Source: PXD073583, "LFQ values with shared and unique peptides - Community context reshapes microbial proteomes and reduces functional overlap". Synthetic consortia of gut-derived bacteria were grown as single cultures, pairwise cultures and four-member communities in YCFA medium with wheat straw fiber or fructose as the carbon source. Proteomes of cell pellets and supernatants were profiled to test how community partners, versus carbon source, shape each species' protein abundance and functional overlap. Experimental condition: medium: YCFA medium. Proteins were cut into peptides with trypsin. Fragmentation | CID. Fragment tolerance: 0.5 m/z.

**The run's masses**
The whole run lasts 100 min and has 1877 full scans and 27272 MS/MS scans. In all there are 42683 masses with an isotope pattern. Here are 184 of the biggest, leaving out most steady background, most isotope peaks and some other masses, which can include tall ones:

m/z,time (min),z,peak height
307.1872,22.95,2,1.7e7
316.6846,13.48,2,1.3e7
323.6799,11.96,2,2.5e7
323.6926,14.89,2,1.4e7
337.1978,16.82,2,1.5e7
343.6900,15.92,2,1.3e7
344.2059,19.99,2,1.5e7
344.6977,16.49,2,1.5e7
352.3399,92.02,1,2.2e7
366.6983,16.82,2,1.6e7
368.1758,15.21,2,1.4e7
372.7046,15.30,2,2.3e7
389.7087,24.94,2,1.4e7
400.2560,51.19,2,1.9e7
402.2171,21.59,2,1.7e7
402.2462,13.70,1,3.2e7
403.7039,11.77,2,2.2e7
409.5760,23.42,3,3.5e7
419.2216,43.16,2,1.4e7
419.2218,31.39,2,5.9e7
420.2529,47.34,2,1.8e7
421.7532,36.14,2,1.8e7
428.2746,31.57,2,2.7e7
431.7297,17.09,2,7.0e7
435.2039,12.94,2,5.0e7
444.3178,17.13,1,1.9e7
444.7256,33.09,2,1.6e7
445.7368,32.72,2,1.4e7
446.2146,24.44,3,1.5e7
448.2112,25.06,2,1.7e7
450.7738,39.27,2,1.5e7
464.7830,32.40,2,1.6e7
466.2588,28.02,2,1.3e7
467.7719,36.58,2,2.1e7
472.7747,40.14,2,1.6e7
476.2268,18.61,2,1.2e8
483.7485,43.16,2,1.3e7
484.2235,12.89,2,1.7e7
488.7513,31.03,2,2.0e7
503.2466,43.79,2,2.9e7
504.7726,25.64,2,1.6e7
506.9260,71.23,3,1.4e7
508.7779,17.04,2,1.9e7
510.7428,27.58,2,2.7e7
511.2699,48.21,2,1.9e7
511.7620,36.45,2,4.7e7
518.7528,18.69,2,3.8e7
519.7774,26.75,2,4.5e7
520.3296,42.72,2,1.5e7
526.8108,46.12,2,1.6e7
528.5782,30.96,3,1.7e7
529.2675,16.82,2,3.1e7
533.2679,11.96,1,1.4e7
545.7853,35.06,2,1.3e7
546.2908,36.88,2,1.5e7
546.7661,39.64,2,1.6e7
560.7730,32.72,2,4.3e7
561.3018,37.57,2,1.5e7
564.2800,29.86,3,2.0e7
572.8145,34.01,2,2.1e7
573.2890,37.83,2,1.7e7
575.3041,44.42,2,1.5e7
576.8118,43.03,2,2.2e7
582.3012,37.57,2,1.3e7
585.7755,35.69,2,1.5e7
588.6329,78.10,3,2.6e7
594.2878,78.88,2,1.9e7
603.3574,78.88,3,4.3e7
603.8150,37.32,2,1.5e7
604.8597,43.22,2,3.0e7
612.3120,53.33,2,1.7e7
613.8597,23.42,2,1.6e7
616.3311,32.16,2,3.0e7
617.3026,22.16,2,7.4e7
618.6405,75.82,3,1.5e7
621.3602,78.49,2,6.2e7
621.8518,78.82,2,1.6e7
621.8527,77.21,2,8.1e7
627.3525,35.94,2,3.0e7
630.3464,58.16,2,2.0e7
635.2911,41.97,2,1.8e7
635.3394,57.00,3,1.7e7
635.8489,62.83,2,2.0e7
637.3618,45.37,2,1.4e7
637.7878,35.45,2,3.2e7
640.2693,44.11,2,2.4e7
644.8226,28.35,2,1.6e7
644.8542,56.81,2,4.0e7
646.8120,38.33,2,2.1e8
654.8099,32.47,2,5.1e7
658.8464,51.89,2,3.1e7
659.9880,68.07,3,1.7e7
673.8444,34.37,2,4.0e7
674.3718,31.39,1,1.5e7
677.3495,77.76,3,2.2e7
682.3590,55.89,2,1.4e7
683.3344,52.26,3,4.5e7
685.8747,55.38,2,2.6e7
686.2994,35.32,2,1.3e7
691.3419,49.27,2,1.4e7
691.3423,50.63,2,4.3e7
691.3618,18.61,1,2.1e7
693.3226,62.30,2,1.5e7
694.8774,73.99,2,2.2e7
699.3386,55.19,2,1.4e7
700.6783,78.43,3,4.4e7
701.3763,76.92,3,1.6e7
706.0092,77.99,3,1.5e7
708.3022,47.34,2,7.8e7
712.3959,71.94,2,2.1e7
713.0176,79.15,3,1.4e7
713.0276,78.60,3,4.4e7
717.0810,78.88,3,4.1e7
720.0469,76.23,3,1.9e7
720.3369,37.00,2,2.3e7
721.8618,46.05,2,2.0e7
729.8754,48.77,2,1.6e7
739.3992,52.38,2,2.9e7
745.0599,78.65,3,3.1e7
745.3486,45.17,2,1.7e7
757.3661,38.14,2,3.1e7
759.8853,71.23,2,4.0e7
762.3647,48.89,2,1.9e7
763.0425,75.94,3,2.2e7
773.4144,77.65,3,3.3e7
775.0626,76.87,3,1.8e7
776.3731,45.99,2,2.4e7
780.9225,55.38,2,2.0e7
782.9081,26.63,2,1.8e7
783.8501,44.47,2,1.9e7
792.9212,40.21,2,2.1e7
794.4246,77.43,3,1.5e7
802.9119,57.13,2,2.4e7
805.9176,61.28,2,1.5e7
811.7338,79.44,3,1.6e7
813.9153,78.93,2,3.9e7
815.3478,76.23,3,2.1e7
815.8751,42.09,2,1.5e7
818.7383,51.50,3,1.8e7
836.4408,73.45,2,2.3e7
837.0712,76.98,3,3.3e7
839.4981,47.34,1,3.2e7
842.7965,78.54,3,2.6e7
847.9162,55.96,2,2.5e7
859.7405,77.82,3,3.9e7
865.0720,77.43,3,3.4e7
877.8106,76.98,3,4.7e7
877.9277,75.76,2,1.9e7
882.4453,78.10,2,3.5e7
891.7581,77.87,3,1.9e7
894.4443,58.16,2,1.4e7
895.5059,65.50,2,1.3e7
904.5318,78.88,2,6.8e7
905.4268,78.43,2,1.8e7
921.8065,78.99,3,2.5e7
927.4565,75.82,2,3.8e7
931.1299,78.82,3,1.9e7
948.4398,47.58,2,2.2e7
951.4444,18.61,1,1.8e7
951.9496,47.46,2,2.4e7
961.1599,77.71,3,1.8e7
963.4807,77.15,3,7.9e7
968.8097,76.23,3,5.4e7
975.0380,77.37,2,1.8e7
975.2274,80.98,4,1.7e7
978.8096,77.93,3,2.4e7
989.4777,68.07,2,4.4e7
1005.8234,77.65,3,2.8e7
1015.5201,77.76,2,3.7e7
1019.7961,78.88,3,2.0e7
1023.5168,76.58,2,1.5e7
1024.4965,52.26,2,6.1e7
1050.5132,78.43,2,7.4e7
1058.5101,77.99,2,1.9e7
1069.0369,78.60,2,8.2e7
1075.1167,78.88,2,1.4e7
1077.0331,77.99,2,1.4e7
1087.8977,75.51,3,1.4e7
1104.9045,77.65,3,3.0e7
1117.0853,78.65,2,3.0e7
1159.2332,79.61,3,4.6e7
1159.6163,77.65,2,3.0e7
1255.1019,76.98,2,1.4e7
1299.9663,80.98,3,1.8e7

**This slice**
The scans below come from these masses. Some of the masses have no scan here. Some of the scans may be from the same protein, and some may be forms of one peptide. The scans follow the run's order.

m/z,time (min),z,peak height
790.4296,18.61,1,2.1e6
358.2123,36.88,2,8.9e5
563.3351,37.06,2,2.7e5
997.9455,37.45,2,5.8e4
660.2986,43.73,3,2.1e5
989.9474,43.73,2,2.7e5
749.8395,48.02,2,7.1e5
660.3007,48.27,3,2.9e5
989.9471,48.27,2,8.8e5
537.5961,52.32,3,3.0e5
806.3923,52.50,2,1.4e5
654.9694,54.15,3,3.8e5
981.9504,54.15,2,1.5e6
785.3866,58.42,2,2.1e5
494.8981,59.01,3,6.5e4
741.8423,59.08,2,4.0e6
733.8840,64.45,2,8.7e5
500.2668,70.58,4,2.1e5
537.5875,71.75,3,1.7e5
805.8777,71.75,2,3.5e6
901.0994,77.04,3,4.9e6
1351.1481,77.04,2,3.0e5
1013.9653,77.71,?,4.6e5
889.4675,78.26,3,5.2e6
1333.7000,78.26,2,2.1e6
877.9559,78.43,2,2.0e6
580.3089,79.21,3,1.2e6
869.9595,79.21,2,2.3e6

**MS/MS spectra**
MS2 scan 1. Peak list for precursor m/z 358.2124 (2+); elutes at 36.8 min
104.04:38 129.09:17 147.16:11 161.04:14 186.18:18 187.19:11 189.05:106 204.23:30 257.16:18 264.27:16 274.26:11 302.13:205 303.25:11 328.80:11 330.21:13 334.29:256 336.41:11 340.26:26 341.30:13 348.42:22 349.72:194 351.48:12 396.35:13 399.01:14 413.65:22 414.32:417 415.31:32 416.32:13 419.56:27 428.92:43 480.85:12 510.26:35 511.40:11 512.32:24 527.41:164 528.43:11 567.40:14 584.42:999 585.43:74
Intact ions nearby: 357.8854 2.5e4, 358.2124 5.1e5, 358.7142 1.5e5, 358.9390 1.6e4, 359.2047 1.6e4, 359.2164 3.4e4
What each peak is: 189.05 b2, 204.23 y2, 302.13 b3, 414.32 y4, 415.31 y4 M+1, 512.32 b5, 527.41 y5, 528.43 y5 M+1, 584.42 y6, 585.43 y6 M+1
Proposed peptides: {"MGLPIGK": 0.99}
Source protein: Threonine synthase (SAMN02745229_03734, A0A1M6EI46, Butyrivibrio fibrisolvens)

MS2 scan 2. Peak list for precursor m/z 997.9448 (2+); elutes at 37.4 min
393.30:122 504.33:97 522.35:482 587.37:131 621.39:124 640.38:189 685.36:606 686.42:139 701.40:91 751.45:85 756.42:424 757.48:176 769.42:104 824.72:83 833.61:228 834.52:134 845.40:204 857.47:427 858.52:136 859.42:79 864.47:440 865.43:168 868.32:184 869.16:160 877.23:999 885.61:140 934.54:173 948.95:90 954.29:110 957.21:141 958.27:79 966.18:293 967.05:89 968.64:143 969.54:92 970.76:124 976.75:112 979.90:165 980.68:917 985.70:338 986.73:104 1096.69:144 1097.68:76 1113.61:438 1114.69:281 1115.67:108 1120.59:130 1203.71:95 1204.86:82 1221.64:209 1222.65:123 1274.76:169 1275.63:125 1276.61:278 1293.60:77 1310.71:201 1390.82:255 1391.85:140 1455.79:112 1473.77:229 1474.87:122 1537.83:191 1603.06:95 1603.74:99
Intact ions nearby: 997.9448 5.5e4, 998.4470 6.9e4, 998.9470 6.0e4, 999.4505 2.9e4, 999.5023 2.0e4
What each peak is: 393.30 y3, 504.33 y4-H2O, 522.35 y4, 587.37 b5-H2O, 685.36 y5, 686.42 y5 M+1, 701.40 b6-H2O, 756.42 y6, 757.48 y6 M+1, 769.42 y12(2+), 833.61 y13(2+), 857.47 y7, 858.52 y7 M+1, 864.47 b7-H2O, 877.23 y14(2+), 985.70 y8, 986.73 y8 M+1, 1113.61 y9, 1114.69 y9 M+1, 1120.59 b9-H2O, 1221.64 b10-H2O, 1222.65 b10-H2O M+1, 1276.61 y10, 1293.60 b11-NH3, 1310.71 b11, 1390.82 y11, 1391.85 y11 M+1, 1455.79 b12-H2O, 1473.77 b12, 1474.87 b12 M+1, 1537.83 y12
Proposed peptides: {"EISQM[+15.9949]NYQQTAYEVM[+15.9949]K": 0.99}
Source protein: Threonine synthase (SAMN02745229_03734, A0A1M6EI46, Butyrivibrio fibrisolvens)

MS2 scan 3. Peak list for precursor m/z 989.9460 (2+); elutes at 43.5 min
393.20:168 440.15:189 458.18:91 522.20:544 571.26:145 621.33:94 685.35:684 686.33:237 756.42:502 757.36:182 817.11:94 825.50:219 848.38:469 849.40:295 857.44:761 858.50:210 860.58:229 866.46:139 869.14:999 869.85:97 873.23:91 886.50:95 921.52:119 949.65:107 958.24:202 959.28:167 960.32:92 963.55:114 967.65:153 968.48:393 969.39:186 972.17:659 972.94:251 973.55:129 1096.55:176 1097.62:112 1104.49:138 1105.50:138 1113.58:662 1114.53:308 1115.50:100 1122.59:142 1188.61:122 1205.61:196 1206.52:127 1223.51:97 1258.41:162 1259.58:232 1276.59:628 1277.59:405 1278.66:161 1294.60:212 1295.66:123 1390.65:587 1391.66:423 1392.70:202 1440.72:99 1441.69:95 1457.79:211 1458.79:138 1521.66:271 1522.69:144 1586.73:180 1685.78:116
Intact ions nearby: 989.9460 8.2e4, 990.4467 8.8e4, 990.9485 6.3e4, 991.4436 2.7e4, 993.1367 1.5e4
Compared with scan 2, the neutral mass is about 16.00 Da lighter. Recurring here: that scan's y3, y4, y5, y6, y7, y9, y10 and y11. Shifted by that mass, divided by the ion's charge: that scan's b11 to 1294.60, b12 to 1457.79, y12 to 1521.66, y13(2+) to 825.50, y14(2+) to 869.14.
What each peak is: 393.20 y3, 440.15 b4-H2O, 458.18 b4, 522.20 y4, 571.26 b5-H2O, 685.35 y5, 756.42 y6, 757.36 y6 M+1, 825.50 y13(2+), 848.38 b7-H2O, 857.44 y7, 858.50 y7 M+1, 866.46 b7, 869.14 y14(2+), 968.48 y8-NH3, 969.39 y8-NH3 M+1, 1096.55 y9-NH3, 1097.62 y9-NH3 M+1, 1104.49 b9-H2O, 1105.50 b9-NH3, 1113.58 y9, 1114.53 y9 M+1, 1122.59 b9, 1205.61 b10-H2O, 1223.51 b10, 1259.58 y10-NH3, 1276.59 y10, 1277.59 y10 M+1, 1294.60 b11, 1295.66 b11 M+1, 1390.65 y11, 1391.66 y11 M+1, 1440.72 b12-NH3, 1441.69 b12-NH3 M+1, 1457.79 b12, 1458.79 b12 M+1, 1521.66 y12, 1522.69 y12 M+1, 1586.73 b13, 1685.78 b14
Proposed peptides: {"EISQMNYQQTAYEVM[+15.9949]K": 0.99}
Source protein: Threonine synthase (SAMN02745229_03734, A0A1M6EI46, Butyrivibrio fibrisolvens)

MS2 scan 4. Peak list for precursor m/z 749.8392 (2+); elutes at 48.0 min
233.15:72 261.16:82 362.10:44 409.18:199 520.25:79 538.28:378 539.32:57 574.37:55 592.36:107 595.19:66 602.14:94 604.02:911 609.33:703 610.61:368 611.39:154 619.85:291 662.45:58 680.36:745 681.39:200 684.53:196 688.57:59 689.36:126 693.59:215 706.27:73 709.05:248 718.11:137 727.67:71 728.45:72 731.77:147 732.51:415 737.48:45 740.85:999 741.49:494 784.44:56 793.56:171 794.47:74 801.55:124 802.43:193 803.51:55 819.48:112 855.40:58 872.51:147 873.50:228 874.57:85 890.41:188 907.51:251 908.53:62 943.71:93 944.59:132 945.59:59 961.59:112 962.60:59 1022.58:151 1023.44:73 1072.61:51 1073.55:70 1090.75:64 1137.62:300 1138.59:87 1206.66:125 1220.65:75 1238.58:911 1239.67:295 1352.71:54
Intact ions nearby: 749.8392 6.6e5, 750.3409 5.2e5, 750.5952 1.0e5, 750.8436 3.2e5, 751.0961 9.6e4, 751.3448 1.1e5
What each peak is: 233.15 a2, 261.16 b2, 409.18 y3, 520.25 y4-H2O, 538.28 y4, 539.32 y4 M+1, 574.37 b5-H2O, 592.36 b5, 609.33 y5, 619.85 y11(2+), 662.45 y6-H2O, 680.36 y6, 681.39 y6 M+1, 684.53 y12-H2O(2+), 689.36 b6-NH3, 693.59 y12(2+), 706.27 b6, 740.85 precursor-H2O(2+), 793.56 y7, 794.47 y7 M+1, 802.43 b7-NH3, 803.51 b7-NH3 M+1, 819.48 b7, 872.51 b8-H2O, 873.50 b8-NH3, 874.57 b8-NH3 M+1, 890.41 b8 or y8-NH3, 907.51 y8, 908.53 y8 M+1, 944.59 b9-NH3, 945.59 b9-NH3 M+1, 961.59 b9, 962.60 b9 M+1, 1022.58 y9, 1023.44 y9 M+1, 1072.61 b10-H2O, 1073.55 b10-NH3, 1090.75 b10, 1137.62 y10, 1138.59 y10 M+1, 1238.58 y11, 1239.67 y11 M+1, 1352.71 b12
Proposed peptides: {"LFTDDNLAAEM[+15.9949]DK": 0.99}
Source protein: Threonine synthase (SAMN02745229_03734, A0A1M6EI46, Butyrivibrio fibrisolvens)

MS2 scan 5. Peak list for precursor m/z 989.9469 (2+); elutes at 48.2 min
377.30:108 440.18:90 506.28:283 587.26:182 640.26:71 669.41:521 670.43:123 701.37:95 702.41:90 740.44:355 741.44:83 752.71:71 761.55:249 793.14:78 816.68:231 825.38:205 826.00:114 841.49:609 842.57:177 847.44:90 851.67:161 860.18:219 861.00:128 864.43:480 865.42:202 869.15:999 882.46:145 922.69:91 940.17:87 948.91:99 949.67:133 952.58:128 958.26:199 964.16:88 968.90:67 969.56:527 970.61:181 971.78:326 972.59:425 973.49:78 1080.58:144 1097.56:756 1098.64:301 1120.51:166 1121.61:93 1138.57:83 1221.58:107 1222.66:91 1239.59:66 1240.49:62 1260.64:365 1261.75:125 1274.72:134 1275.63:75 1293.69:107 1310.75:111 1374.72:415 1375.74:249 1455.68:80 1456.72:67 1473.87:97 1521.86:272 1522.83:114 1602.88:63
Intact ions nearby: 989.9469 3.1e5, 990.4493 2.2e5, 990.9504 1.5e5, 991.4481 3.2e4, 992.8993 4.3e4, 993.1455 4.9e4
Same precursor as scan 3, but 5 min later. A modification may sit on another residue here, which would move the fragments between the two sites. Shared peaks include that scan's y12, y13(2+) and y14(2+).
What each peak is: 377.30 y3, 506.28 y4, 587.26 b5-H2O, 669.41 y5, 670.43 y5 M+1, 701.37 b6-H2O, 740.44 y6, 741.44 y6 M+1, 761.55 y12(2+), 825.38 y13(2+), 841.49 y7, 842.57 y7 M+1, 864.43 b7-H2O, 869.15 y14(2+), 882.46 b7, 952.58 y8-NH3, 969.56 y8, 970.61 y8 M+1, 1080.58 y9-NH3, 1097.56 y9, 1098.64 y9 M+1, 1120.51 b9-H2O, 1121.61 b9-H2O M+1, 1138.57 b9, 1221.58 b10-H2O, 1222.66 b10-H2O M+1, 1239.59 b10, 1240.49 b10 M+1, 1260.64 y10, 1261.75 y10 M+1, 1293.69 b11-NH3, 1310.75 b11, 1374.72 y11, 1375.74 y11 M+1, 1455.68 b12-H2O, 1521.86 y12, 1522.83 y12 M+1, 1602.88 b13
Proposed peptides: {"EISQM[+15.9949]NYQQTAYEVMK": 0.99}
Source protein: Threonine synthase (SAMN02745229_03734, A0A1M6EI46, Butyrivibrio fibrisolvens)

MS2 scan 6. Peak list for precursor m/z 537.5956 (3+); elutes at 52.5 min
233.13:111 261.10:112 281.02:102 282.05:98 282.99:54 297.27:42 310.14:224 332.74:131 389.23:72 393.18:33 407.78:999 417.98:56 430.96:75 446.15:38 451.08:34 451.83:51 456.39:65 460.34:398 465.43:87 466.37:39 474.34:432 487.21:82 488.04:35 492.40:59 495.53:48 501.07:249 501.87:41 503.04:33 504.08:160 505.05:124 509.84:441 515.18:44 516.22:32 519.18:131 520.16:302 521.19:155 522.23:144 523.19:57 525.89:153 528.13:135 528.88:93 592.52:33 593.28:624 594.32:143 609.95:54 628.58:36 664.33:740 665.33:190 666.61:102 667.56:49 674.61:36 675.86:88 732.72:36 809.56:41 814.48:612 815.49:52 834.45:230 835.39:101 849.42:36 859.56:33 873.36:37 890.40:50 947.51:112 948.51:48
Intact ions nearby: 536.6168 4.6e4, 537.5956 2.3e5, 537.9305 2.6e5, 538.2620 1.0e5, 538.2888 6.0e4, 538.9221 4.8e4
What each peak is: 297.27 y5(2+), 332.74 y6(2+), 393.18 y3, 446.15 y8(2+), 465.43 b8-H2O(2+), 474.34 b8(2+), 504.08 y9(2+), 509.84 b9(2+), 522.23 y4, 523.19 y4 M+1, 593.28 y5, 594.32 y5 M+1, 609.95 b11(2+), 664.33 y6, 665.33 y6 M+1, 834.45 b7, 835.39 b7 M+1, 947.51 b8, 948.51 b8 M+1
Proposed peptides: {"KLFTDDNLAAEMDK": 0.99}
Source protein: Threonine synthase (SAMN02745229_03734, A0A1M6EI46, Butyrivibrio fibrisolvens)

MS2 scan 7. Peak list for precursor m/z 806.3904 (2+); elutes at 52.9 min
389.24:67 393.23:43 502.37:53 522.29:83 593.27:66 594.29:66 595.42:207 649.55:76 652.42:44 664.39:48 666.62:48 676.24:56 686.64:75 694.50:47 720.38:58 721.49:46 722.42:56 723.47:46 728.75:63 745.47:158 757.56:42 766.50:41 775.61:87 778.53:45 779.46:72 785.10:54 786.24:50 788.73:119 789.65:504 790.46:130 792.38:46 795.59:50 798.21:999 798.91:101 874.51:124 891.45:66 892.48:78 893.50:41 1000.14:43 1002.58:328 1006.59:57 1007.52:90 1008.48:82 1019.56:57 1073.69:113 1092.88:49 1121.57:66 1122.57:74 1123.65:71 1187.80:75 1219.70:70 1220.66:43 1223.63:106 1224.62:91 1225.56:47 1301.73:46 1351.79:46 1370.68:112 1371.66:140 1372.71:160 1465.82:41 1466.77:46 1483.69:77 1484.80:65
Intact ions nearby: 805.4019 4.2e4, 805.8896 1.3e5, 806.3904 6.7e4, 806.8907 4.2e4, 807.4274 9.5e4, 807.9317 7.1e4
Compared with scan 6, this peptide measures about 1.00 Da heavier. The peaks in common include scan 6's y3, y4, y5 and y6.
What each peak is: 393.23 y3, 522.29 y4, 593.27 y5, 664.39 y6, 720.38 b6, 874.51 y8-H2O, 892.48 y8, 893.50 y8 M+1, 1002.58 b9-NH3, 1007.52 y9, 1019.56 b9, 1073.69 b10-NH3, 1122.57 y10, 1219.70 b11, 1220.66 b11 M+1, 1223.63 y11, 1224.62 y11 M+1, 1370.68 y12, 1466.77 y13-NH3, 1483.69 y13, 1484.80 y13 M+1
Proposed peptides: {"KLFTDDN[+0.9840]LAAEMDK": 0.85}
Source protein: Threonine synthase (SAMN02745229_03734, A0A1M6EI46, Butyrivibrio fibrisolvens)

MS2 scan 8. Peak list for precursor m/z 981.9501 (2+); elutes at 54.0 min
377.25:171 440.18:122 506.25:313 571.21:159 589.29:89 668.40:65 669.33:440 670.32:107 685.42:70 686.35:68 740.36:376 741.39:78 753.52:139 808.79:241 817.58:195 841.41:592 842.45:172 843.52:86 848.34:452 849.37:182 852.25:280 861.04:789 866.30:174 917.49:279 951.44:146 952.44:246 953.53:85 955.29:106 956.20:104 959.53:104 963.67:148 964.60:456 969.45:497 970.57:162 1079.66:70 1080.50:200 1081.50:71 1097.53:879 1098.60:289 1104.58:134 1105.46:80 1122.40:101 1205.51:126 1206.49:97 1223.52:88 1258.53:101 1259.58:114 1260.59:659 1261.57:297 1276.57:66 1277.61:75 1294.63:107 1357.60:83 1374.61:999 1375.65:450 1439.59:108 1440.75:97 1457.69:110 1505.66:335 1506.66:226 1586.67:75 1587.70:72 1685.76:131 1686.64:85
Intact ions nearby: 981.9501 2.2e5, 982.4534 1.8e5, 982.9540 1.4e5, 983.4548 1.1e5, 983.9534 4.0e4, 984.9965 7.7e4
Against scan 3, the neutral mass is about 15.99 Da lighter. Shared peaks include scan 3's b7, b9, b10, b11, b12, b13 and b14. Moved by the same mass: scan 3's y3 to 377.25, y4 to 506.25, y5 to 669.33, y6 to 740.36, y7 to 841.41.
What each peak is: 377.25 y3, 440.18 b4-H2O, 506.25 y4, 571.21 b5-H2O, 589.29 b5, 669.33 y5, 670.32 y5 M+1, 685.42 b6-H2O, 740.36 y6, 741.39 y6 M+1, 753.52 y12(2+), 817.58 y13(2+), 841.41 y7, 842.45 y7 M+1, 848.34 b7-H2O, 861.04 y14(2+), 866.30 b7, 917.49 y15(2+), 951.44 y8-H2O, 952.44 y8-NH3, 953.53 y8-NH3 M+1, 969.45 y8, 970.57 y8 M+1, 1079.66 y9-H2O, 1080.50 y9-NH3, 1081.50 y9-NH3 M+1, 1097.53 y9, 1098.60 y9 M+1, 1122.40 b9, 1205.51 b10-H2O, 1223.52 b10, 1260.59 y10, 1261.57 y10 M+1, 1276.57 b11-H2O, 1277.61 b11-NH3, 1294.63 b11, 1357.60 y11-NH3, 1374.61 y11, 1375.65 y11 M+1, 1439.59 b12-H2O, 1440.75 b12-H2O M+1, 1457.69 b12, 1505.66 y12, 1506.66 y12 M+1, 1586.67 b13, 1587.70 b13 M+1, 1685.76 b14, 1686.64 b14 M+1
Proposed peptides: {"EISQMNYQQTAYEVMK": 0.99}
Source protein: Threonine synthase (SAMN02745229_03734, A0A1M6EI46, Butyrivibrio fibrisolvens)

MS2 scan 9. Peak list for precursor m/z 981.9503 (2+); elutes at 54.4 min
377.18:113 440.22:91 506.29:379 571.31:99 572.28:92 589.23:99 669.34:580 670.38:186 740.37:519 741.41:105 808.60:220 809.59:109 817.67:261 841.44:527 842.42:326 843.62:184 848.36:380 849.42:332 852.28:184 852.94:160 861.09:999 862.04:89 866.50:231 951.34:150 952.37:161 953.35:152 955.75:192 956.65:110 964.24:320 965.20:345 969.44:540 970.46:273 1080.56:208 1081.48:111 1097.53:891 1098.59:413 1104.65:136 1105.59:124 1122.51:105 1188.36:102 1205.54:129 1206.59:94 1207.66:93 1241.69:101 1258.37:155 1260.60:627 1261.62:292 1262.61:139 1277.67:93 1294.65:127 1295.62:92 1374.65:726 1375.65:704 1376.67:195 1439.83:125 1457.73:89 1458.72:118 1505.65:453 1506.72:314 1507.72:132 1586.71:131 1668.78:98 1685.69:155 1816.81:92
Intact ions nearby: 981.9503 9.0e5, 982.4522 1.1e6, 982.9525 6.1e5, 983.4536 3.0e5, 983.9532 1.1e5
Same precursor as scan 8 and at about the same time. The peaks in common include scan 8's y7, y8, y9, y10, y11, y12, y13(2+) and y14(2+).
What each peak is: 377.18 y3, 440.22 b4-H2O, 506.29 y4, 571.31 b5-H2O, 589.23 b5, 669.34 y5, 670.38 y5 M+1, 740.37 y6, 741.41 y6 M+1, 817.67 y13(2+), 841.44 y7, 842.42 y7 M+1, 848.36 b7-H2O, 861.09 y14(2+), 866.50 b7, 952.37 y8-NH3, 969.44 y8, 970.46 y8 M+1, 1080.56 y9-NH3, 1081.48 y9-NH3 M+1, 1097.53 y9, 1098.59 y9 M+1, 1122.51 b9, 1205.54 b10-H2O, 1206.59 b10-H2O M+1, 1260.60 y10, 1261.62 y10 M+1, 1294.65 b11, 1295.62 b11 M+1, 1374.65 y11, 1375.65 y11 M+1, 1457.73 b12, 1505.65 y12, 1506.72 y12 M+1, 1586.71 b13, 1668.78 b14-NH3, 1685.69 b14, 1816.81 b15
Proposed peptides: {"EISQMNYQQTAYEVMK": 0.99}
Source protein: Threonine synthase (SAMN02745229_03734, A0A1M6EI46, Butyrivibrio fibrisolvens)

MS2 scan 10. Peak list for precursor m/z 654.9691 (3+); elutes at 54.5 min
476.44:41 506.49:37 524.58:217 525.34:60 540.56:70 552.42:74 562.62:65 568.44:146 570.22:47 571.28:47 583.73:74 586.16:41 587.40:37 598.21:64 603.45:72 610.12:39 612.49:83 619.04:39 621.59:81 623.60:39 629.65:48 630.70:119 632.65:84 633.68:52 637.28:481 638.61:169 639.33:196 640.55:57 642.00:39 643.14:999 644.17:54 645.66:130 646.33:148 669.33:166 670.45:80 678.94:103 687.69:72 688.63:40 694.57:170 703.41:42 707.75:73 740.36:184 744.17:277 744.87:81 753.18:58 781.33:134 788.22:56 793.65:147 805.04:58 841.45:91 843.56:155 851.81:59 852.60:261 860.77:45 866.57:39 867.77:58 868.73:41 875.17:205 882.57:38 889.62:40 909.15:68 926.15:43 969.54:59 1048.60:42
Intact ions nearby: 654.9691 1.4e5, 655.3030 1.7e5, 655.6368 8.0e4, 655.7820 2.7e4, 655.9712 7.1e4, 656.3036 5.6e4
Same neutral mass as scan 8, in a different charge state. Recurring here: scan 8's y5, y6, y7 and y8.
What each peak is: 571.28 b5-H2O, 612.49 b10(2+), 630.70 y10(2+), 669.33 y5, 670.45 y5 M+1, 678.94 y11-H2O(2+), 703.41 b6, 740.36 y6, 841.45 y7, 843.56 b14(2+), 969.54 y8
Proposed peptides: {"EISQMNYQQTAYEVMK": 0.99}
Source protein: Threonine synthase (SAMN02745229_03734, A0A1M6EI46, Butyrivibrio fibrisolvens)

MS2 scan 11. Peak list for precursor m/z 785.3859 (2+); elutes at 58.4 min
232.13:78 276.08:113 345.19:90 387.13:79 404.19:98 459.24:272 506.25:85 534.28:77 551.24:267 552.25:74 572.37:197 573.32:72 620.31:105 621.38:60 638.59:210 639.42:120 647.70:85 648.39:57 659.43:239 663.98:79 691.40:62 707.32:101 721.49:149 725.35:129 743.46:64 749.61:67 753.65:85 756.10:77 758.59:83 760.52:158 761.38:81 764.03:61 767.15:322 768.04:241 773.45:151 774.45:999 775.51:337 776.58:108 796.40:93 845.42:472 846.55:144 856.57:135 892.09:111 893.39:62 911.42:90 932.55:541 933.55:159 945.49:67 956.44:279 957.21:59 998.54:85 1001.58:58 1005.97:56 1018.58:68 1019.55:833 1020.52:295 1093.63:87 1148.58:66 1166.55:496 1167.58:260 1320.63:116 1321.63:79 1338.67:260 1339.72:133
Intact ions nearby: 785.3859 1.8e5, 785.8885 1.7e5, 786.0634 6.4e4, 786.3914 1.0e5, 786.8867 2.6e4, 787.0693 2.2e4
What each peak is: 232.13 y2, 276.08 b3, 345.19 y3, 387.13 b4-NH3, 404.19 b4, 459.24 y4, 534.28 b5-NH3, 551.24 b5, 552.25 b5 M+1, 572.37 y5, 573.32 y5 M+1, 620.31 b6-H2O, 659.43 y6, 707.32 b7-H2O, 721.49 y13(2+), 725.35 b7, 774.45 y7, 775.51 y7 M+1, 796.40 b8, 845.42 y8, 846.55 y8 M+1, 893.39 b9-H2O, 911.42 b9, 932.55 y9, 933.55 y9 M+1, 998.54 b10, 1001.58 y10-H2O, 1019.55 y10, 1020.52 y10 M+1, 1148.58 y11-H2O, 1166.55 y11, 1167.58 y11 M+1, 1320.63 b13-H2O, 1338.67 b13, 1339.72 b13 M+1
Proposed peptides: {"AGFQFSSAN[+0.9840]SINIGR": 0.99}
Source protein: Threonine synthase (SAMN02745229_03734, A0A1M6EI46, Butyrivibrio fibrisolvens)

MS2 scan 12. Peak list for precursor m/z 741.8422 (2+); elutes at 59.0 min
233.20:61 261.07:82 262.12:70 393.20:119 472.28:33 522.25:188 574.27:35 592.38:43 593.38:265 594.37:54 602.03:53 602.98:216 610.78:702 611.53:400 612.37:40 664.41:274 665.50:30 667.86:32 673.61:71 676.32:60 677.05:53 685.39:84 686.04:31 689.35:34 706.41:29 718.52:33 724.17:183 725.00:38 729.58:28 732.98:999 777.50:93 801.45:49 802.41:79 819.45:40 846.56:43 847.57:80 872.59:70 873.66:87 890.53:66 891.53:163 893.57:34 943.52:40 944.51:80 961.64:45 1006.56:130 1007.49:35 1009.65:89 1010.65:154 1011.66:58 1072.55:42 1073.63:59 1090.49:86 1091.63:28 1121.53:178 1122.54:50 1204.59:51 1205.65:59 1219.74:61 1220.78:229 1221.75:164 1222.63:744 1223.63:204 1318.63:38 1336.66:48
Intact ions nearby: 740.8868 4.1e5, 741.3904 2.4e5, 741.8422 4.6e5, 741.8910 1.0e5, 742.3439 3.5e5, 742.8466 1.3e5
Relative to scan 4, the neutral mass is about 15.99 Da lighter. Shared peaks include that scan's b2, b5, b6, b7, b9 and b10. Moved by the same mass: scan 4's b12 to 1336.66, y3 to 393.20, y4 to 522.25, y5 to 593.38, y6 to 664.41.
What each peak is: 233.20 a2, 261.07 b2, 393.20 y3, 522.25 y4, 574.27 b5-H2O, 592.38 b5, 593.38 y5, 594.37 y5 M+1, 602.98 y11-H2O(2+), 664.41 y6, 665.50 y6 M+1, 685.39 y12(2+), 689.35 b6-NH3, 706.41 b6, 732.98 precursor-H2O(2+), 777.50 y7, 801.45 b7-H2O, 802.41 b7-NH3, 819.45 b7, 872.59 b8-H2O, 890.53 b8, 891.53 y8, 943.52 b9-H2O, 944.51 b9-NH3, 961.64 b9, 1006.56 y9, 1007.49 y9 M+1, 1072.55 b10-H2O, 1073.63 b10-NH3, 1090.49 b10, 1091.63 b10 M+1, 1121.53 y10, 1122.54 y10 M+1, 1205.65 y11-NH3, 1222.63 y11, 1223.63 y11 M+1, 1318.63 b12-H2O, 1336.66 b12
Proposed peptides: {"LFTDDNLAAEMDK": 0.99}
Source protein: Threonine synthase (SAMN02745229_03734, A0A1M6EI46, Butyrivibrio fibrisolvens)

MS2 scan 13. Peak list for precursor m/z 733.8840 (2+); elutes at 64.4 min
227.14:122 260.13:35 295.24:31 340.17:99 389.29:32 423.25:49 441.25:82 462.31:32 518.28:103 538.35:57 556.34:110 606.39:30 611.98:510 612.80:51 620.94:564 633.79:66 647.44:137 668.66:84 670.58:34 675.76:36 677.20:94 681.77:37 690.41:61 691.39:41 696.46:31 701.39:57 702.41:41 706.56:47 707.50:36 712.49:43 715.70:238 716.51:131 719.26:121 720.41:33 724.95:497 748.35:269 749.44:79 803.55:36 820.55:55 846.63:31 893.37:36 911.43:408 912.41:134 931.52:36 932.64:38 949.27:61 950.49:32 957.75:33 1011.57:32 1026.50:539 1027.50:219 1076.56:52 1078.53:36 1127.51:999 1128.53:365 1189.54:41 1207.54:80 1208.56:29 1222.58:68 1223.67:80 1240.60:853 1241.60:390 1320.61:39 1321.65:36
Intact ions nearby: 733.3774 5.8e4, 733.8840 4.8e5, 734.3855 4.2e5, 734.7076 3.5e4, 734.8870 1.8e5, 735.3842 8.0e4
What each peak is: 227.14 b2, 260.13 y2, 340.17 b3, 389.29 y3, 423.25 b4-H2O, 441.25 b4, 518.28 y4, 538.35 b5-H2O, 556.34 b5, 611.98 y10-H2O(2+), 620.94 y10(2+), 647.44 y5, 677.20 y11(2+), 701.39 b6-H2O, 719.26 b6, 720.41 b6 M+1, 724.95 precursor-H2O(2+), 748.35 y6, 749.44 y6 M+1, 820.55 b7, 893.37 y7-H2O, 911.43 y7, 912.41 y7 M+1, 931.52 b8-H2O, 1026.50 y8, 1027.50 y8 M+1, 1078.53 b9, 1127.51 y9, 1128.53 y9 M+1, 1189.54 b10-H2O, 1207.54 b10, 1208.56 b10 M+1, 1222.58 y10-H2O, 1240.60 y10, 1241.60 y10 M+1, 1320.61 b11, 1321.65 b11 M+1
Proposed peptides: {"LLLTDYTEEELK": 0.99}
Source protein: Threonine synthase (SAMN02745229_03734, A0A1M6EI46, Butyrivibrio fibrisolvens)

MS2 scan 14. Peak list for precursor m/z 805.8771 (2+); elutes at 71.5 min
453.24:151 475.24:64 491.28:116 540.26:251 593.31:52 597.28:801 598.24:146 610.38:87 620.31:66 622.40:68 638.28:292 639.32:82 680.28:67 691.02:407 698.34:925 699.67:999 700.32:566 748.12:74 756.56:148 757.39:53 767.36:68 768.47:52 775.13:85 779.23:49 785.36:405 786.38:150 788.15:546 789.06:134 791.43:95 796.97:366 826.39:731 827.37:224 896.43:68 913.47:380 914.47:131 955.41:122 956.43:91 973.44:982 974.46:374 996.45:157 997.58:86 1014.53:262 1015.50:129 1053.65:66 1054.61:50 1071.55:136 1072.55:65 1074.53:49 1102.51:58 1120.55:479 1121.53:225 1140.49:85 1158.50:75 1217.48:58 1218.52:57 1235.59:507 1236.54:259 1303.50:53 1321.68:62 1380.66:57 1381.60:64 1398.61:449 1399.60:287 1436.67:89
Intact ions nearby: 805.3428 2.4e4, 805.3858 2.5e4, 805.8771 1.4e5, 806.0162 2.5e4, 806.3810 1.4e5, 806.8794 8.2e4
What each peak is: 453.24 y3, 491.28 b4, 540.26 y4, 597.28 y5, 598.24 y5 M+1, 610.38 a5, 620.31 b5-H2O, 638.28 b5, 639.32 b5 M+1, 680.28 y6-H2O, 698.34 y6, 699.67 y11(2+), 756.56 y12(2+), 767.36 b6-H2O, 785.36 b6, 786.38 b6 M+1, 796.97 precursor-H2O(2+), 826.39 y7, 827.37 y7 M+1, 896.43 b7-NH3, 913.47 b7, 914.47 b7 M+1, 955.41 y8-H2O, 973.44 y8, 974.46 y8 M+1, 996.45 b8-H2O, 997.58 b8-H2O M+1, 1014.53 b8, 1015.50 b8 M+1, 1053.65 b9-H2O, 1071.55 b9, 1072.55 b9 M+1, 1102.51 y9-H2O, 1120.55 y9, 1121.53 y9 M+1, 1140.49 b10-H2O, 1158.50 b10, 1217.48 y10-H2O, 1235.59 y10, 1236.54 y10 M+1, 1303.50 b11-H2O, 1321.68 b11, 1380.66 y11-H2O, 1381.60 y11-NH3, 1398.61 y11, 1399.60 y11 M+1, 1436.67 b12
Proposed peptides: {"VLYDFFQTGSYDR": 0.99}
Source protein: Threonine synthase (SAMN02745229_03734, A0A1M6EI46, Butyrivibrio fibrisolvens)

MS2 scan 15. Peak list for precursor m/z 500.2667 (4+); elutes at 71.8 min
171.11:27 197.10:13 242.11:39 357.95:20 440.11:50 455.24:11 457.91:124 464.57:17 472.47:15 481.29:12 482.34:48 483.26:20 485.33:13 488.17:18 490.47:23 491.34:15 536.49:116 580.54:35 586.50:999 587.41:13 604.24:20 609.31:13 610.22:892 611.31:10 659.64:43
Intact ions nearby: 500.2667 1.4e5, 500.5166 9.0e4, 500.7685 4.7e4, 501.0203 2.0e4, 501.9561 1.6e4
What each peak is: 171.11 b2, 242.11 b3, 440.11 y11(3+), 536.49 y9(2+), 610.22 y17(3+), 659.64 y11(2+)
Proposed peptides: {"GLAPDGGLFVPDHIPHLDK": 0.90}
Source protein: Threonine synthase (SAMN02745229_03734, A0A1M6EI46, Butyrivibrio fibrisolvens)

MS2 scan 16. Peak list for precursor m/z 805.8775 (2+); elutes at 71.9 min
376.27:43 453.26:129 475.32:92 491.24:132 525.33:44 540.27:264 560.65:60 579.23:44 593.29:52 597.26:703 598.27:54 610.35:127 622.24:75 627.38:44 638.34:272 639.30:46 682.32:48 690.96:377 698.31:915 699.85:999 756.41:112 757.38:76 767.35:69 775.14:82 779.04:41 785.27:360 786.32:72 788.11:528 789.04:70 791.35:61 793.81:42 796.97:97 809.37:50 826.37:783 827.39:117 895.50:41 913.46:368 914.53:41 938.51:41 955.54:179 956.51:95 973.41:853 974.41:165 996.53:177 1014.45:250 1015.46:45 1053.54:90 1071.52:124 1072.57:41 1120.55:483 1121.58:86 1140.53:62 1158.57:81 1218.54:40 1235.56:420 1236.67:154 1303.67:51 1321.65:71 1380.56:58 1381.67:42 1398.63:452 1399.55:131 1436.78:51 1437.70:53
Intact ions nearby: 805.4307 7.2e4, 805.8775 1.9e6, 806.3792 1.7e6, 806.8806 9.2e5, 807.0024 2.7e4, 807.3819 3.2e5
Same precursor as scan 14 and at about the same time. Recurring here: that scan's y6, y7, y8, y9, y10, y11, y11(2+) and y12(2+).
What each peak is: 376.27 b3, 453.26 y3, 491.24 b4, 540.27 y4, 579.23 y5-H2O, 597.26 y5, 598.27 y5 M+1, 610.35 a5, 638.34 b5, 639.30 b5 M+1, 690.96 y11-H2O(2+), 698.31 y6, 699.85 y11(2+), 756.41 y12(2+), 767.35 b6-H2O, 785.27 b6, 786.32 b6 M+1, 796.97 precursor-H2O(2+), 809.37 y7-NH3, 826.37 y7, 827.39 y7 M+1, 895.50 b7-H2O, 913.46 b7, 914.53 b7 M+1, 973.41 y8, 974.41 y8 M+1, 996.53 b8-H2O, 1014.45 b8, 1015.46 b8 M+1, 1053.54 b9-H2O, 1071.52 b9, 1072.57 b9 M+1, 1120.55 y9, 1121.58 y9 M+1, 1140.53 b10-H2O, 1158.57 b10, 1218.54 y10-NH3, 1235.56 y10, 1236.67 y10 M+1, 1303.67 b11-H2O, 1321.65 b11, 1380.56 y11-H2O, 1398.63 y11, 1399.55 y11 M+1, 1436.78 b12, 1437.70 b12 M+1
Proposed peptides: {"VLYDFFQTGSYDR": 0.99}
Source protein: Threonine synthase (SAMN02745229_03734, A0A1M6EI46, Butyrivibrio fibrisolvens)

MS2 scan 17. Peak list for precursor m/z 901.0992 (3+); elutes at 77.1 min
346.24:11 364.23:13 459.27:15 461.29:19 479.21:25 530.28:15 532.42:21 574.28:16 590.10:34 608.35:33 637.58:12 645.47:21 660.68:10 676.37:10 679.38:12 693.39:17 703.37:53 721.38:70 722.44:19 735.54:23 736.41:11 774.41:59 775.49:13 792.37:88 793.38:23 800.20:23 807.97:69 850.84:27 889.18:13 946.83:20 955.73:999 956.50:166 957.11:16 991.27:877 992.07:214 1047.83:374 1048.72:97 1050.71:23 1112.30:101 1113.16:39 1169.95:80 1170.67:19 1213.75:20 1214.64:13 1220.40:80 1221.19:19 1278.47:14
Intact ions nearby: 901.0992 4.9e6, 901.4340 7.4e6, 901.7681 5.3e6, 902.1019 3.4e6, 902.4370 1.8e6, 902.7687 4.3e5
What each peak is: 479.21 b4, 532.42 y4, 608.35 b5, 645.47 y5, 703.37 b6-H2O, 721.38 b6, 722.44 b6 M+1, 735.54 y13(2+), 792.37 b7, 793.38 b7 M+1, 800.20 y14(2+), 850.84 y15(2+), 955.73 y17(2+), 991.27 y18(2+), 1047.83 y19(2+), 1050.71 y8, 1112.30 y20(2+), 1169.95 y21(2+), 1213.75 y9, 1214.64 y9 M+1, 1220.40 y22(2+)
Proposed peptides: {"FDTDEIAPLTEAGGAYYLELYHGR": 0.99}
Source protein: Threonine synthase (SAMN02745229_03734, A0A1M6EI46, Butyrivibrio fibrisolvens)

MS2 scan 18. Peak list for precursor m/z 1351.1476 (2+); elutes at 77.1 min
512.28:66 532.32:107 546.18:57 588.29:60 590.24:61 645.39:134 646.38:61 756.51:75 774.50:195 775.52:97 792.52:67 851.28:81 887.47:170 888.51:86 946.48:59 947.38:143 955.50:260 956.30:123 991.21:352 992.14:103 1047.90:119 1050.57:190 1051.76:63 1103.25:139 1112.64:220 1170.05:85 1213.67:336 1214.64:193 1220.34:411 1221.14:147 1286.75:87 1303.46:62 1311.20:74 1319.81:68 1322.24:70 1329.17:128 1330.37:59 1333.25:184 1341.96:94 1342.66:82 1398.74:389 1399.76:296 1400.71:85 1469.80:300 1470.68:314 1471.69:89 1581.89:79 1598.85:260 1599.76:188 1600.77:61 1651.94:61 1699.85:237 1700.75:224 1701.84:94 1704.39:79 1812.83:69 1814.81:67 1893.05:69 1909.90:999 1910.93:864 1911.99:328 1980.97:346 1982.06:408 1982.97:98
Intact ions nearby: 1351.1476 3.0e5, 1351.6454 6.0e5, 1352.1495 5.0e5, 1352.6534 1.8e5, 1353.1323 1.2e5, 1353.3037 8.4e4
The same neutral mass as scan 17, at another charge and at about the same time. Recurring here: that scan's y4, y5, y8, y9, y17(2+), y18(2+), y19(2+) and y22(2+).
What each peak is: 532.32 y4, 590.24 b5-H2O, 645.39 y5, 646.38 y5 M+1, 756.51 y6-H2O, 774.50 y6, 775.52 y6 M+1, 792.52 b7, 887.47 y7, 888.51 y7 M+1, 946.48 y17-H2O(2+), 955.50 y17(2+), 991.21 y18(2+), 1047.90 y19(2+), 1050.57 y8, 1051.76 y8 M+1, 1103.25 y20-H2O(2+), 1213.67 y9, 1220.34 y22(2+), 1398.74 y12, 1399.76 y12 M+1, 1469.80 y13, 1470.68 b15-H2O, 1471.69 b15-H2O M+1, 1581.89 y14-NH3, 1598.85 y14, 1599.76 y14 M+1, 1651.94 b16, 1699.85 y15, 1700.75 y15 M+1, 1812.83 y16, 1814.81 b17, 1893.05 y17-NH3, 1909.90 y17, 1910.93 y17 M+1, 1980.97 y18, 1982.06 y18 M+1
Proposed peptides: {"FDTDEIAPLTEAGGAYYLELYHGR": 0.99}
Source protein: Threonine synthase (SAMN02745229_03734, A0A1M6EI46, Butyrivibrio fibrisolvens)

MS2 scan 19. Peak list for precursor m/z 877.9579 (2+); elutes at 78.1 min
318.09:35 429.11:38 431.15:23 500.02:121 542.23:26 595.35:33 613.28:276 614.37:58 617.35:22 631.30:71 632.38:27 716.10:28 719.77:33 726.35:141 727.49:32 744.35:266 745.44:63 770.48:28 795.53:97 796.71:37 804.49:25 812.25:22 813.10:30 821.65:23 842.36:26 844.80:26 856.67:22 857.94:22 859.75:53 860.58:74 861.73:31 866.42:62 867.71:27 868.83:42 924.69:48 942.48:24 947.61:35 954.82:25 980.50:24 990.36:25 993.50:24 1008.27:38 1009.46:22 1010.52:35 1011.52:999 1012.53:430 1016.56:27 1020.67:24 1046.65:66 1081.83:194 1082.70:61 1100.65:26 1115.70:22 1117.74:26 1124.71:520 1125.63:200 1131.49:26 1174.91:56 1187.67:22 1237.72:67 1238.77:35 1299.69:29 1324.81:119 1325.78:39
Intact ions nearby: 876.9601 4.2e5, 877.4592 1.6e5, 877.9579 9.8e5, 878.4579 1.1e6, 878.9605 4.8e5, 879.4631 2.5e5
What each peak is: 318.09 b3, 431.15 b4, 613.28 b6-H2O, 614.37 b6-H2O M+1, 631.30 b6, 632.38 b6 M+1, 726.35 b7-H2O, 727.49 b7-H2O M+1, 744.35 b7, 745.44 b7 M+1, 993.50 y9-H2O, 1011.52 y9, 1012.53 y9 M+1, 1117.74 b10, 1124.71 y10, 1125.63 y10 M+1, 1237.72 y11, 1238.77 y11 M+1, 1324.81 y12, 1325.78 y12 M+1
Proposed peptides: {"DMALSILPYLM[+15.9949]TTAAK": 0.90}
Source protein: Threonine synthase (SAMN02745229_03734, A0A1M6EI46, Butyrivibrio fibrisolvens)

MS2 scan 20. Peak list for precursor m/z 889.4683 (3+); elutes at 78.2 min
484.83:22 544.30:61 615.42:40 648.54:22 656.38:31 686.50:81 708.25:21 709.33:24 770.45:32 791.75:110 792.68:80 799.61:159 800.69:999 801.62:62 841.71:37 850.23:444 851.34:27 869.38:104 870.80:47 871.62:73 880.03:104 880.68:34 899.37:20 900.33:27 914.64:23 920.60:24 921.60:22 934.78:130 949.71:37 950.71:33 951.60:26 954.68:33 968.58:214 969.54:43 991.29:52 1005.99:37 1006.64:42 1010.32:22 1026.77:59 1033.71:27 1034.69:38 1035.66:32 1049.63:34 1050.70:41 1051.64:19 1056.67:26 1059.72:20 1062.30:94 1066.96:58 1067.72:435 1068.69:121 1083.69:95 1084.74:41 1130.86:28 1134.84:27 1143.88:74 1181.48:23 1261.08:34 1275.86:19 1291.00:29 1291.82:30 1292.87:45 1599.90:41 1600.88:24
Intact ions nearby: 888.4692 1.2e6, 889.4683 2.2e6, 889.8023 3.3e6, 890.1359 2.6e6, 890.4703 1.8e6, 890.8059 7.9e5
What each peak is: 544.30 y4, 615.42 y5, 656.38 b7, 686.50 y6, 770.45 b8, 791.75 y15-H2O(2+), 799.61 y7, 800.69 y15(2+), 850.23 y16(2+), 869.38 b9 or b18-H2O(2+), 934.78 b19(2+), 968.58 b10, 969.54 b10 M+1, 991.29 b20(2+), 1049.63 b11-H2O, 1050.70 b11-NH3, 1051.64 b11-NH3 M+1, 1062.30 b22(2+), 1067.72 b11, 1068.69 b11 M+1, 1083.69 y10, 1084.74 y10 M+1, 1143.88 b23(2+), 1599.90 y15, 1600.88 y15 M+1
Proposed peptides: {"IADGDAINVVVPTGNFGNILAAYYAK": 0.90}
Source protein: Threonine synthase (SAMN02745229_03734, A0A1M6EI46, Butyrivibrio fibrisolvens)

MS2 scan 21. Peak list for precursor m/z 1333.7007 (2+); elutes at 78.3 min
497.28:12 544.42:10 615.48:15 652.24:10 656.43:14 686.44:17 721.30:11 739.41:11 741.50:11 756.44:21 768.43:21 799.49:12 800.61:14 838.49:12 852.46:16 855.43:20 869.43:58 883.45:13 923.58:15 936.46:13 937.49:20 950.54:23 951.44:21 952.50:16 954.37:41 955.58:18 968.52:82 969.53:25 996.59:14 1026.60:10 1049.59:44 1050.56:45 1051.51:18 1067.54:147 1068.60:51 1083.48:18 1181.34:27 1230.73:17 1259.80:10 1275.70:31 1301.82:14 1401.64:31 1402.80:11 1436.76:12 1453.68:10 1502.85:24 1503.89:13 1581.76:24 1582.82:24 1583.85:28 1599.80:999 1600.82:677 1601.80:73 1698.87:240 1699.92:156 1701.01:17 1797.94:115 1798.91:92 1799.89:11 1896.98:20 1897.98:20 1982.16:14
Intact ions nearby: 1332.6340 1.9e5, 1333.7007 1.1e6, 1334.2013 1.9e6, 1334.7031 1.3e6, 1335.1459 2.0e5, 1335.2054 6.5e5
Same neutral mass as scan 20, at another charge and at about the same time. Recurring here: scan 20's b10, b11 and y15.
What each peak is: 869.43 b9, 950.54 b10-H2O, 968.52 b10, 969.53 b10 M+1, 1026.60 y9, 1049.59 b11-H2O, 1050.56 b11-NH3, 1051.51 b11-NH3 M+1, 1067.54 b11, 1068.60 b11 M+1, 1401.64 y13, 1402.80 y13 M+1, 1436.76 b15, 1502.85 y14, 1503.89 y14 M+1, 1581.76 y15-H2O, 1583.85 b16, 1599.80 y15, 1600.82 y15 M+1, 1698.87 y16, 1699.92 y16 M+1, 1797.94 y17, 1798.91 y17 M+1, 1896.98 y18, 1897.98 y18 M+1
Proposed peptides: {"IADGDAINVVVPTGNFGNILAAYYAK": 0.99}
Source protein: Threonine synthase (SAMN02745229_03734, A0A1M6EI46, Butyrivibrio fibrisolvens)

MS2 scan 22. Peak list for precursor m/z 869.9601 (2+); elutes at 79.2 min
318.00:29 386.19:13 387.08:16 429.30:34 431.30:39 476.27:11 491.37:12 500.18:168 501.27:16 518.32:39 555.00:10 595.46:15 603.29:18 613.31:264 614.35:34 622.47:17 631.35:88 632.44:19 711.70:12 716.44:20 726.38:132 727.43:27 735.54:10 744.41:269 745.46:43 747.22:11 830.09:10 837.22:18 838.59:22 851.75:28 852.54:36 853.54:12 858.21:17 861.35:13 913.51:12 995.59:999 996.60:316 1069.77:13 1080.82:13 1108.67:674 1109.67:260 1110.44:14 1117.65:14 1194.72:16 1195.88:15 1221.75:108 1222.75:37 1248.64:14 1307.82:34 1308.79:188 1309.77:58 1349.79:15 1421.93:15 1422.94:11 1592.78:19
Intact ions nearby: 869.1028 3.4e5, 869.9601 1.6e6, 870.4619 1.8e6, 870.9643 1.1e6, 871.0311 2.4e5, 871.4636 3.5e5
Relative to scan 19, the neutral mass is about 16.00 Da lighter. Shared peaks include that scan's b3, b4, b6, b7 and b10. Shifted by that mass: scan 19's y9 to 995.59, y10 to 1108.67, y11 to 1221.75, y12 to 1308.79.
What each peak is: 318.00 b3, 431.30 b4, 491.37 y5, 500.18 b5-H2O, 501.27 b5-H2O M+1, 518.32 b5, 613.31 b6-H2O, 631.35 b6, 632.44 b6 M+1, 726.38 b7-H2O, 744.41 b7, 745.46 b7 M+1, 995.59 y9, 996.60 y9 M+1, 1108.67 y10, 1109.67 y10 M+1, 1117.65 b10, 1221.75 y11, 1222.75 y11 M+1, 1248.64 b11, 1308.79 y12, 1309.77 y12 M+1, 1349.79 b12
Proposed peptides: {"DMALSILPYLMTTAAK": 0.99}
Source protein: Threonine synthase (SAMN02745229_03734, A0A1M6EI46, Butyrivibrio fibrisolvens)

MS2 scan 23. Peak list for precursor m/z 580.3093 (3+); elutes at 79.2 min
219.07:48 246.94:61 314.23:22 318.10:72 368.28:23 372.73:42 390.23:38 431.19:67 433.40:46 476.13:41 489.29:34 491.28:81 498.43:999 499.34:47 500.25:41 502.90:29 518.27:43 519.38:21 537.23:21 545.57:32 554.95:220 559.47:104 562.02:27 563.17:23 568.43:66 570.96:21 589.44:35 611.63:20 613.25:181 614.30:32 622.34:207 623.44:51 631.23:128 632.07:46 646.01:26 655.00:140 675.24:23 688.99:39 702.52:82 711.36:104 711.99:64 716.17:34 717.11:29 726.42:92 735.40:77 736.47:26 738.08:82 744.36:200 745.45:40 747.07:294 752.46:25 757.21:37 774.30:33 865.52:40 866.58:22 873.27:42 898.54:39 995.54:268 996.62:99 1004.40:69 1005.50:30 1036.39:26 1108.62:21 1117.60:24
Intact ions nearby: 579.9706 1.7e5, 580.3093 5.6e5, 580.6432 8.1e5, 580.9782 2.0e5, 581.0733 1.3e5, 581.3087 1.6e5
The same neutral mass as scan 22, at another charge and at about the same time. Recurring here: that scan's b4, b5, b6, b7, b10, y5, y9 and y10.
What each peak is: 219.07 a2, 318.10 b3, 390.23 y4, 431.19 b4, 491.28 y5, 498.43 y9(2+), 518.27 b5, 554.95 y10(2+), 559.47 b10(2+), 613.25 b6-H2O, 614.30 b6-H2O M+1, 622.34 y6, 623.44 y6 M+1, 631.23 b6, 632.07 b6 M+1, 655.00 y12(2+), 702.52 y13-H2O(2+), 711.36 y13(2+), 726.42 b7-H2O, 735.40 y7, 736.47 y7 M+1, 738.08 y14-H2O(2+), 744.36 b7, 745.45 b7 M+1, 747.07 y14(2+), 898.54 y8, 995.54 y9, 996.62 y9 M+1, 1108.62 y10, 1117.60 b10
Proposed peptides: {"DMALSILPYLMTTAAK": 0.99}
Source protein: Threonine synthase (SAMN02745229_03734, A0A1M6EI46, Butyrivibrio fibrisolvens)

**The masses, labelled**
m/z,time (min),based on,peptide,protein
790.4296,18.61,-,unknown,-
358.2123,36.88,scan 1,MGLPIGK,Threonine synthase (A0A1M6EI46)
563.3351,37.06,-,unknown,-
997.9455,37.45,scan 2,EISQM[+15.9949]NYQQTAYEVM[+15.9949]K,Threonine synthase (A0A1M6EI46)
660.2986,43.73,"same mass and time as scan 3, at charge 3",EISQMNYQQTAYEVM[+15.9949]K,Threonine synthase (A0A1M6EI46)
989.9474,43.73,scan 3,EISQMNYQQTAYEVM[+15.9949]K,Threonine synthase (A0A1M6EI46)
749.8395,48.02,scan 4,LFTDDNLAAEM[+15.9949]DK,Threonine synthase (A0A1M6EI46)
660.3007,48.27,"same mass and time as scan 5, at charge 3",EISQM[+15.9949]NYQQTAYEVMK,Threonine synthase (A0A1M6EI46)
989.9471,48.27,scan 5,EISQM[+15.9949]NYQQTAYEVMK,Threonine synthase (A0A1M6EI46)
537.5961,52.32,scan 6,KLFTDDNLAAEMDK,Threonine synthase (A0A1M6EI46)
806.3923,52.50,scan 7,KLFTDDN[+0.9840]LAAEMDK,Threonine synthase (A0A1M6EI46)
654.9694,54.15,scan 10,EISQMNYQQTAYEVMK,Threonine synthase (A0A1M6EI46)
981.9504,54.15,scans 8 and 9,EISQMNYQQTAYEVMK,Threonine synthase (A0A1M6EI46)
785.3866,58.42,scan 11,AGFQFSSAN[+0.9840]SINIGR,Threonine synthase (A0A1M6EI46)
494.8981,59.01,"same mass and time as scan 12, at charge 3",LFTDDNLAAEMDK,Threonine synthase (A0A1M6EI46)
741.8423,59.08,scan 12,LFTDDNLAAEMDK,Threonine synthase (A0A1M6EI46)
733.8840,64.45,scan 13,LLLTDYTEEELK,Threonine synthase (A0A1M6EI46)
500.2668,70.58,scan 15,GLAPDGGLFVPDHIPHLDK,Threonine synthase (A0A1M6EI46)
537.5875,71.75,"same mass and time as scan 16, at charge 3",VLYDFFQTGSYDR,Threonine synthase (A0A1M6EI46)
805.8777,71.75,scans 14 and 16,VLYDFFQTGSYDR,Threonine synthase (A0A1M6EI46)
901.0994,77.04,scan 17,FDTDEIAPLTEAGGAYYLELYHGR,Threonine synthase (A0A1M6EI46)
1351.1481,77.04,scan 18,FDTDEIAPLTEAGGAYYLELYHGR,Threonine synthase (A0A1M6EI46)
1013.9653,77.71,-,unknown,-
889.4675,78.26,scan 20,IADGDAINVVVPTGNFGNILAAYYAK,Threonine synthase (A0A1M6EI46)
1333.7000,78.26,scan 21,IADGDAINVVVPTGNFGNILAAYYAK,Threonine synthase (A0A1M6EI46)
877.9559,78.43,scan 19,DMALSILPYLM[+15.9949]TTAAK,Threonine synthase (A0A1M6EI46)
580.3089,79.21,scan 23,DMALSILPYLMTTAAK,Threonine synthase (A0A1M6EI46)
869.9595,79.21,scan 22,DMALSILPYLMTTAAK,Threonine synthase (A0A1M6EI46)

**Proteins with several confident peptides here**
- Scans 1, 2, 3, 4, 5, 6, 7, 8, 9, 10, 11, 12, 13, 14, 15, 16, 17, 18, 19, 20, 21, 22 and 23: 11 peptides of Threonine synthase (SAMN02745229_03734, A0A1M6EI46, Butyrivibrio fibrisolvens). These scans cover residues 25-43, 47-74, 85-108, 114-129, 206-234, 255-280, 282-288 and 298-310 of its 495 residues.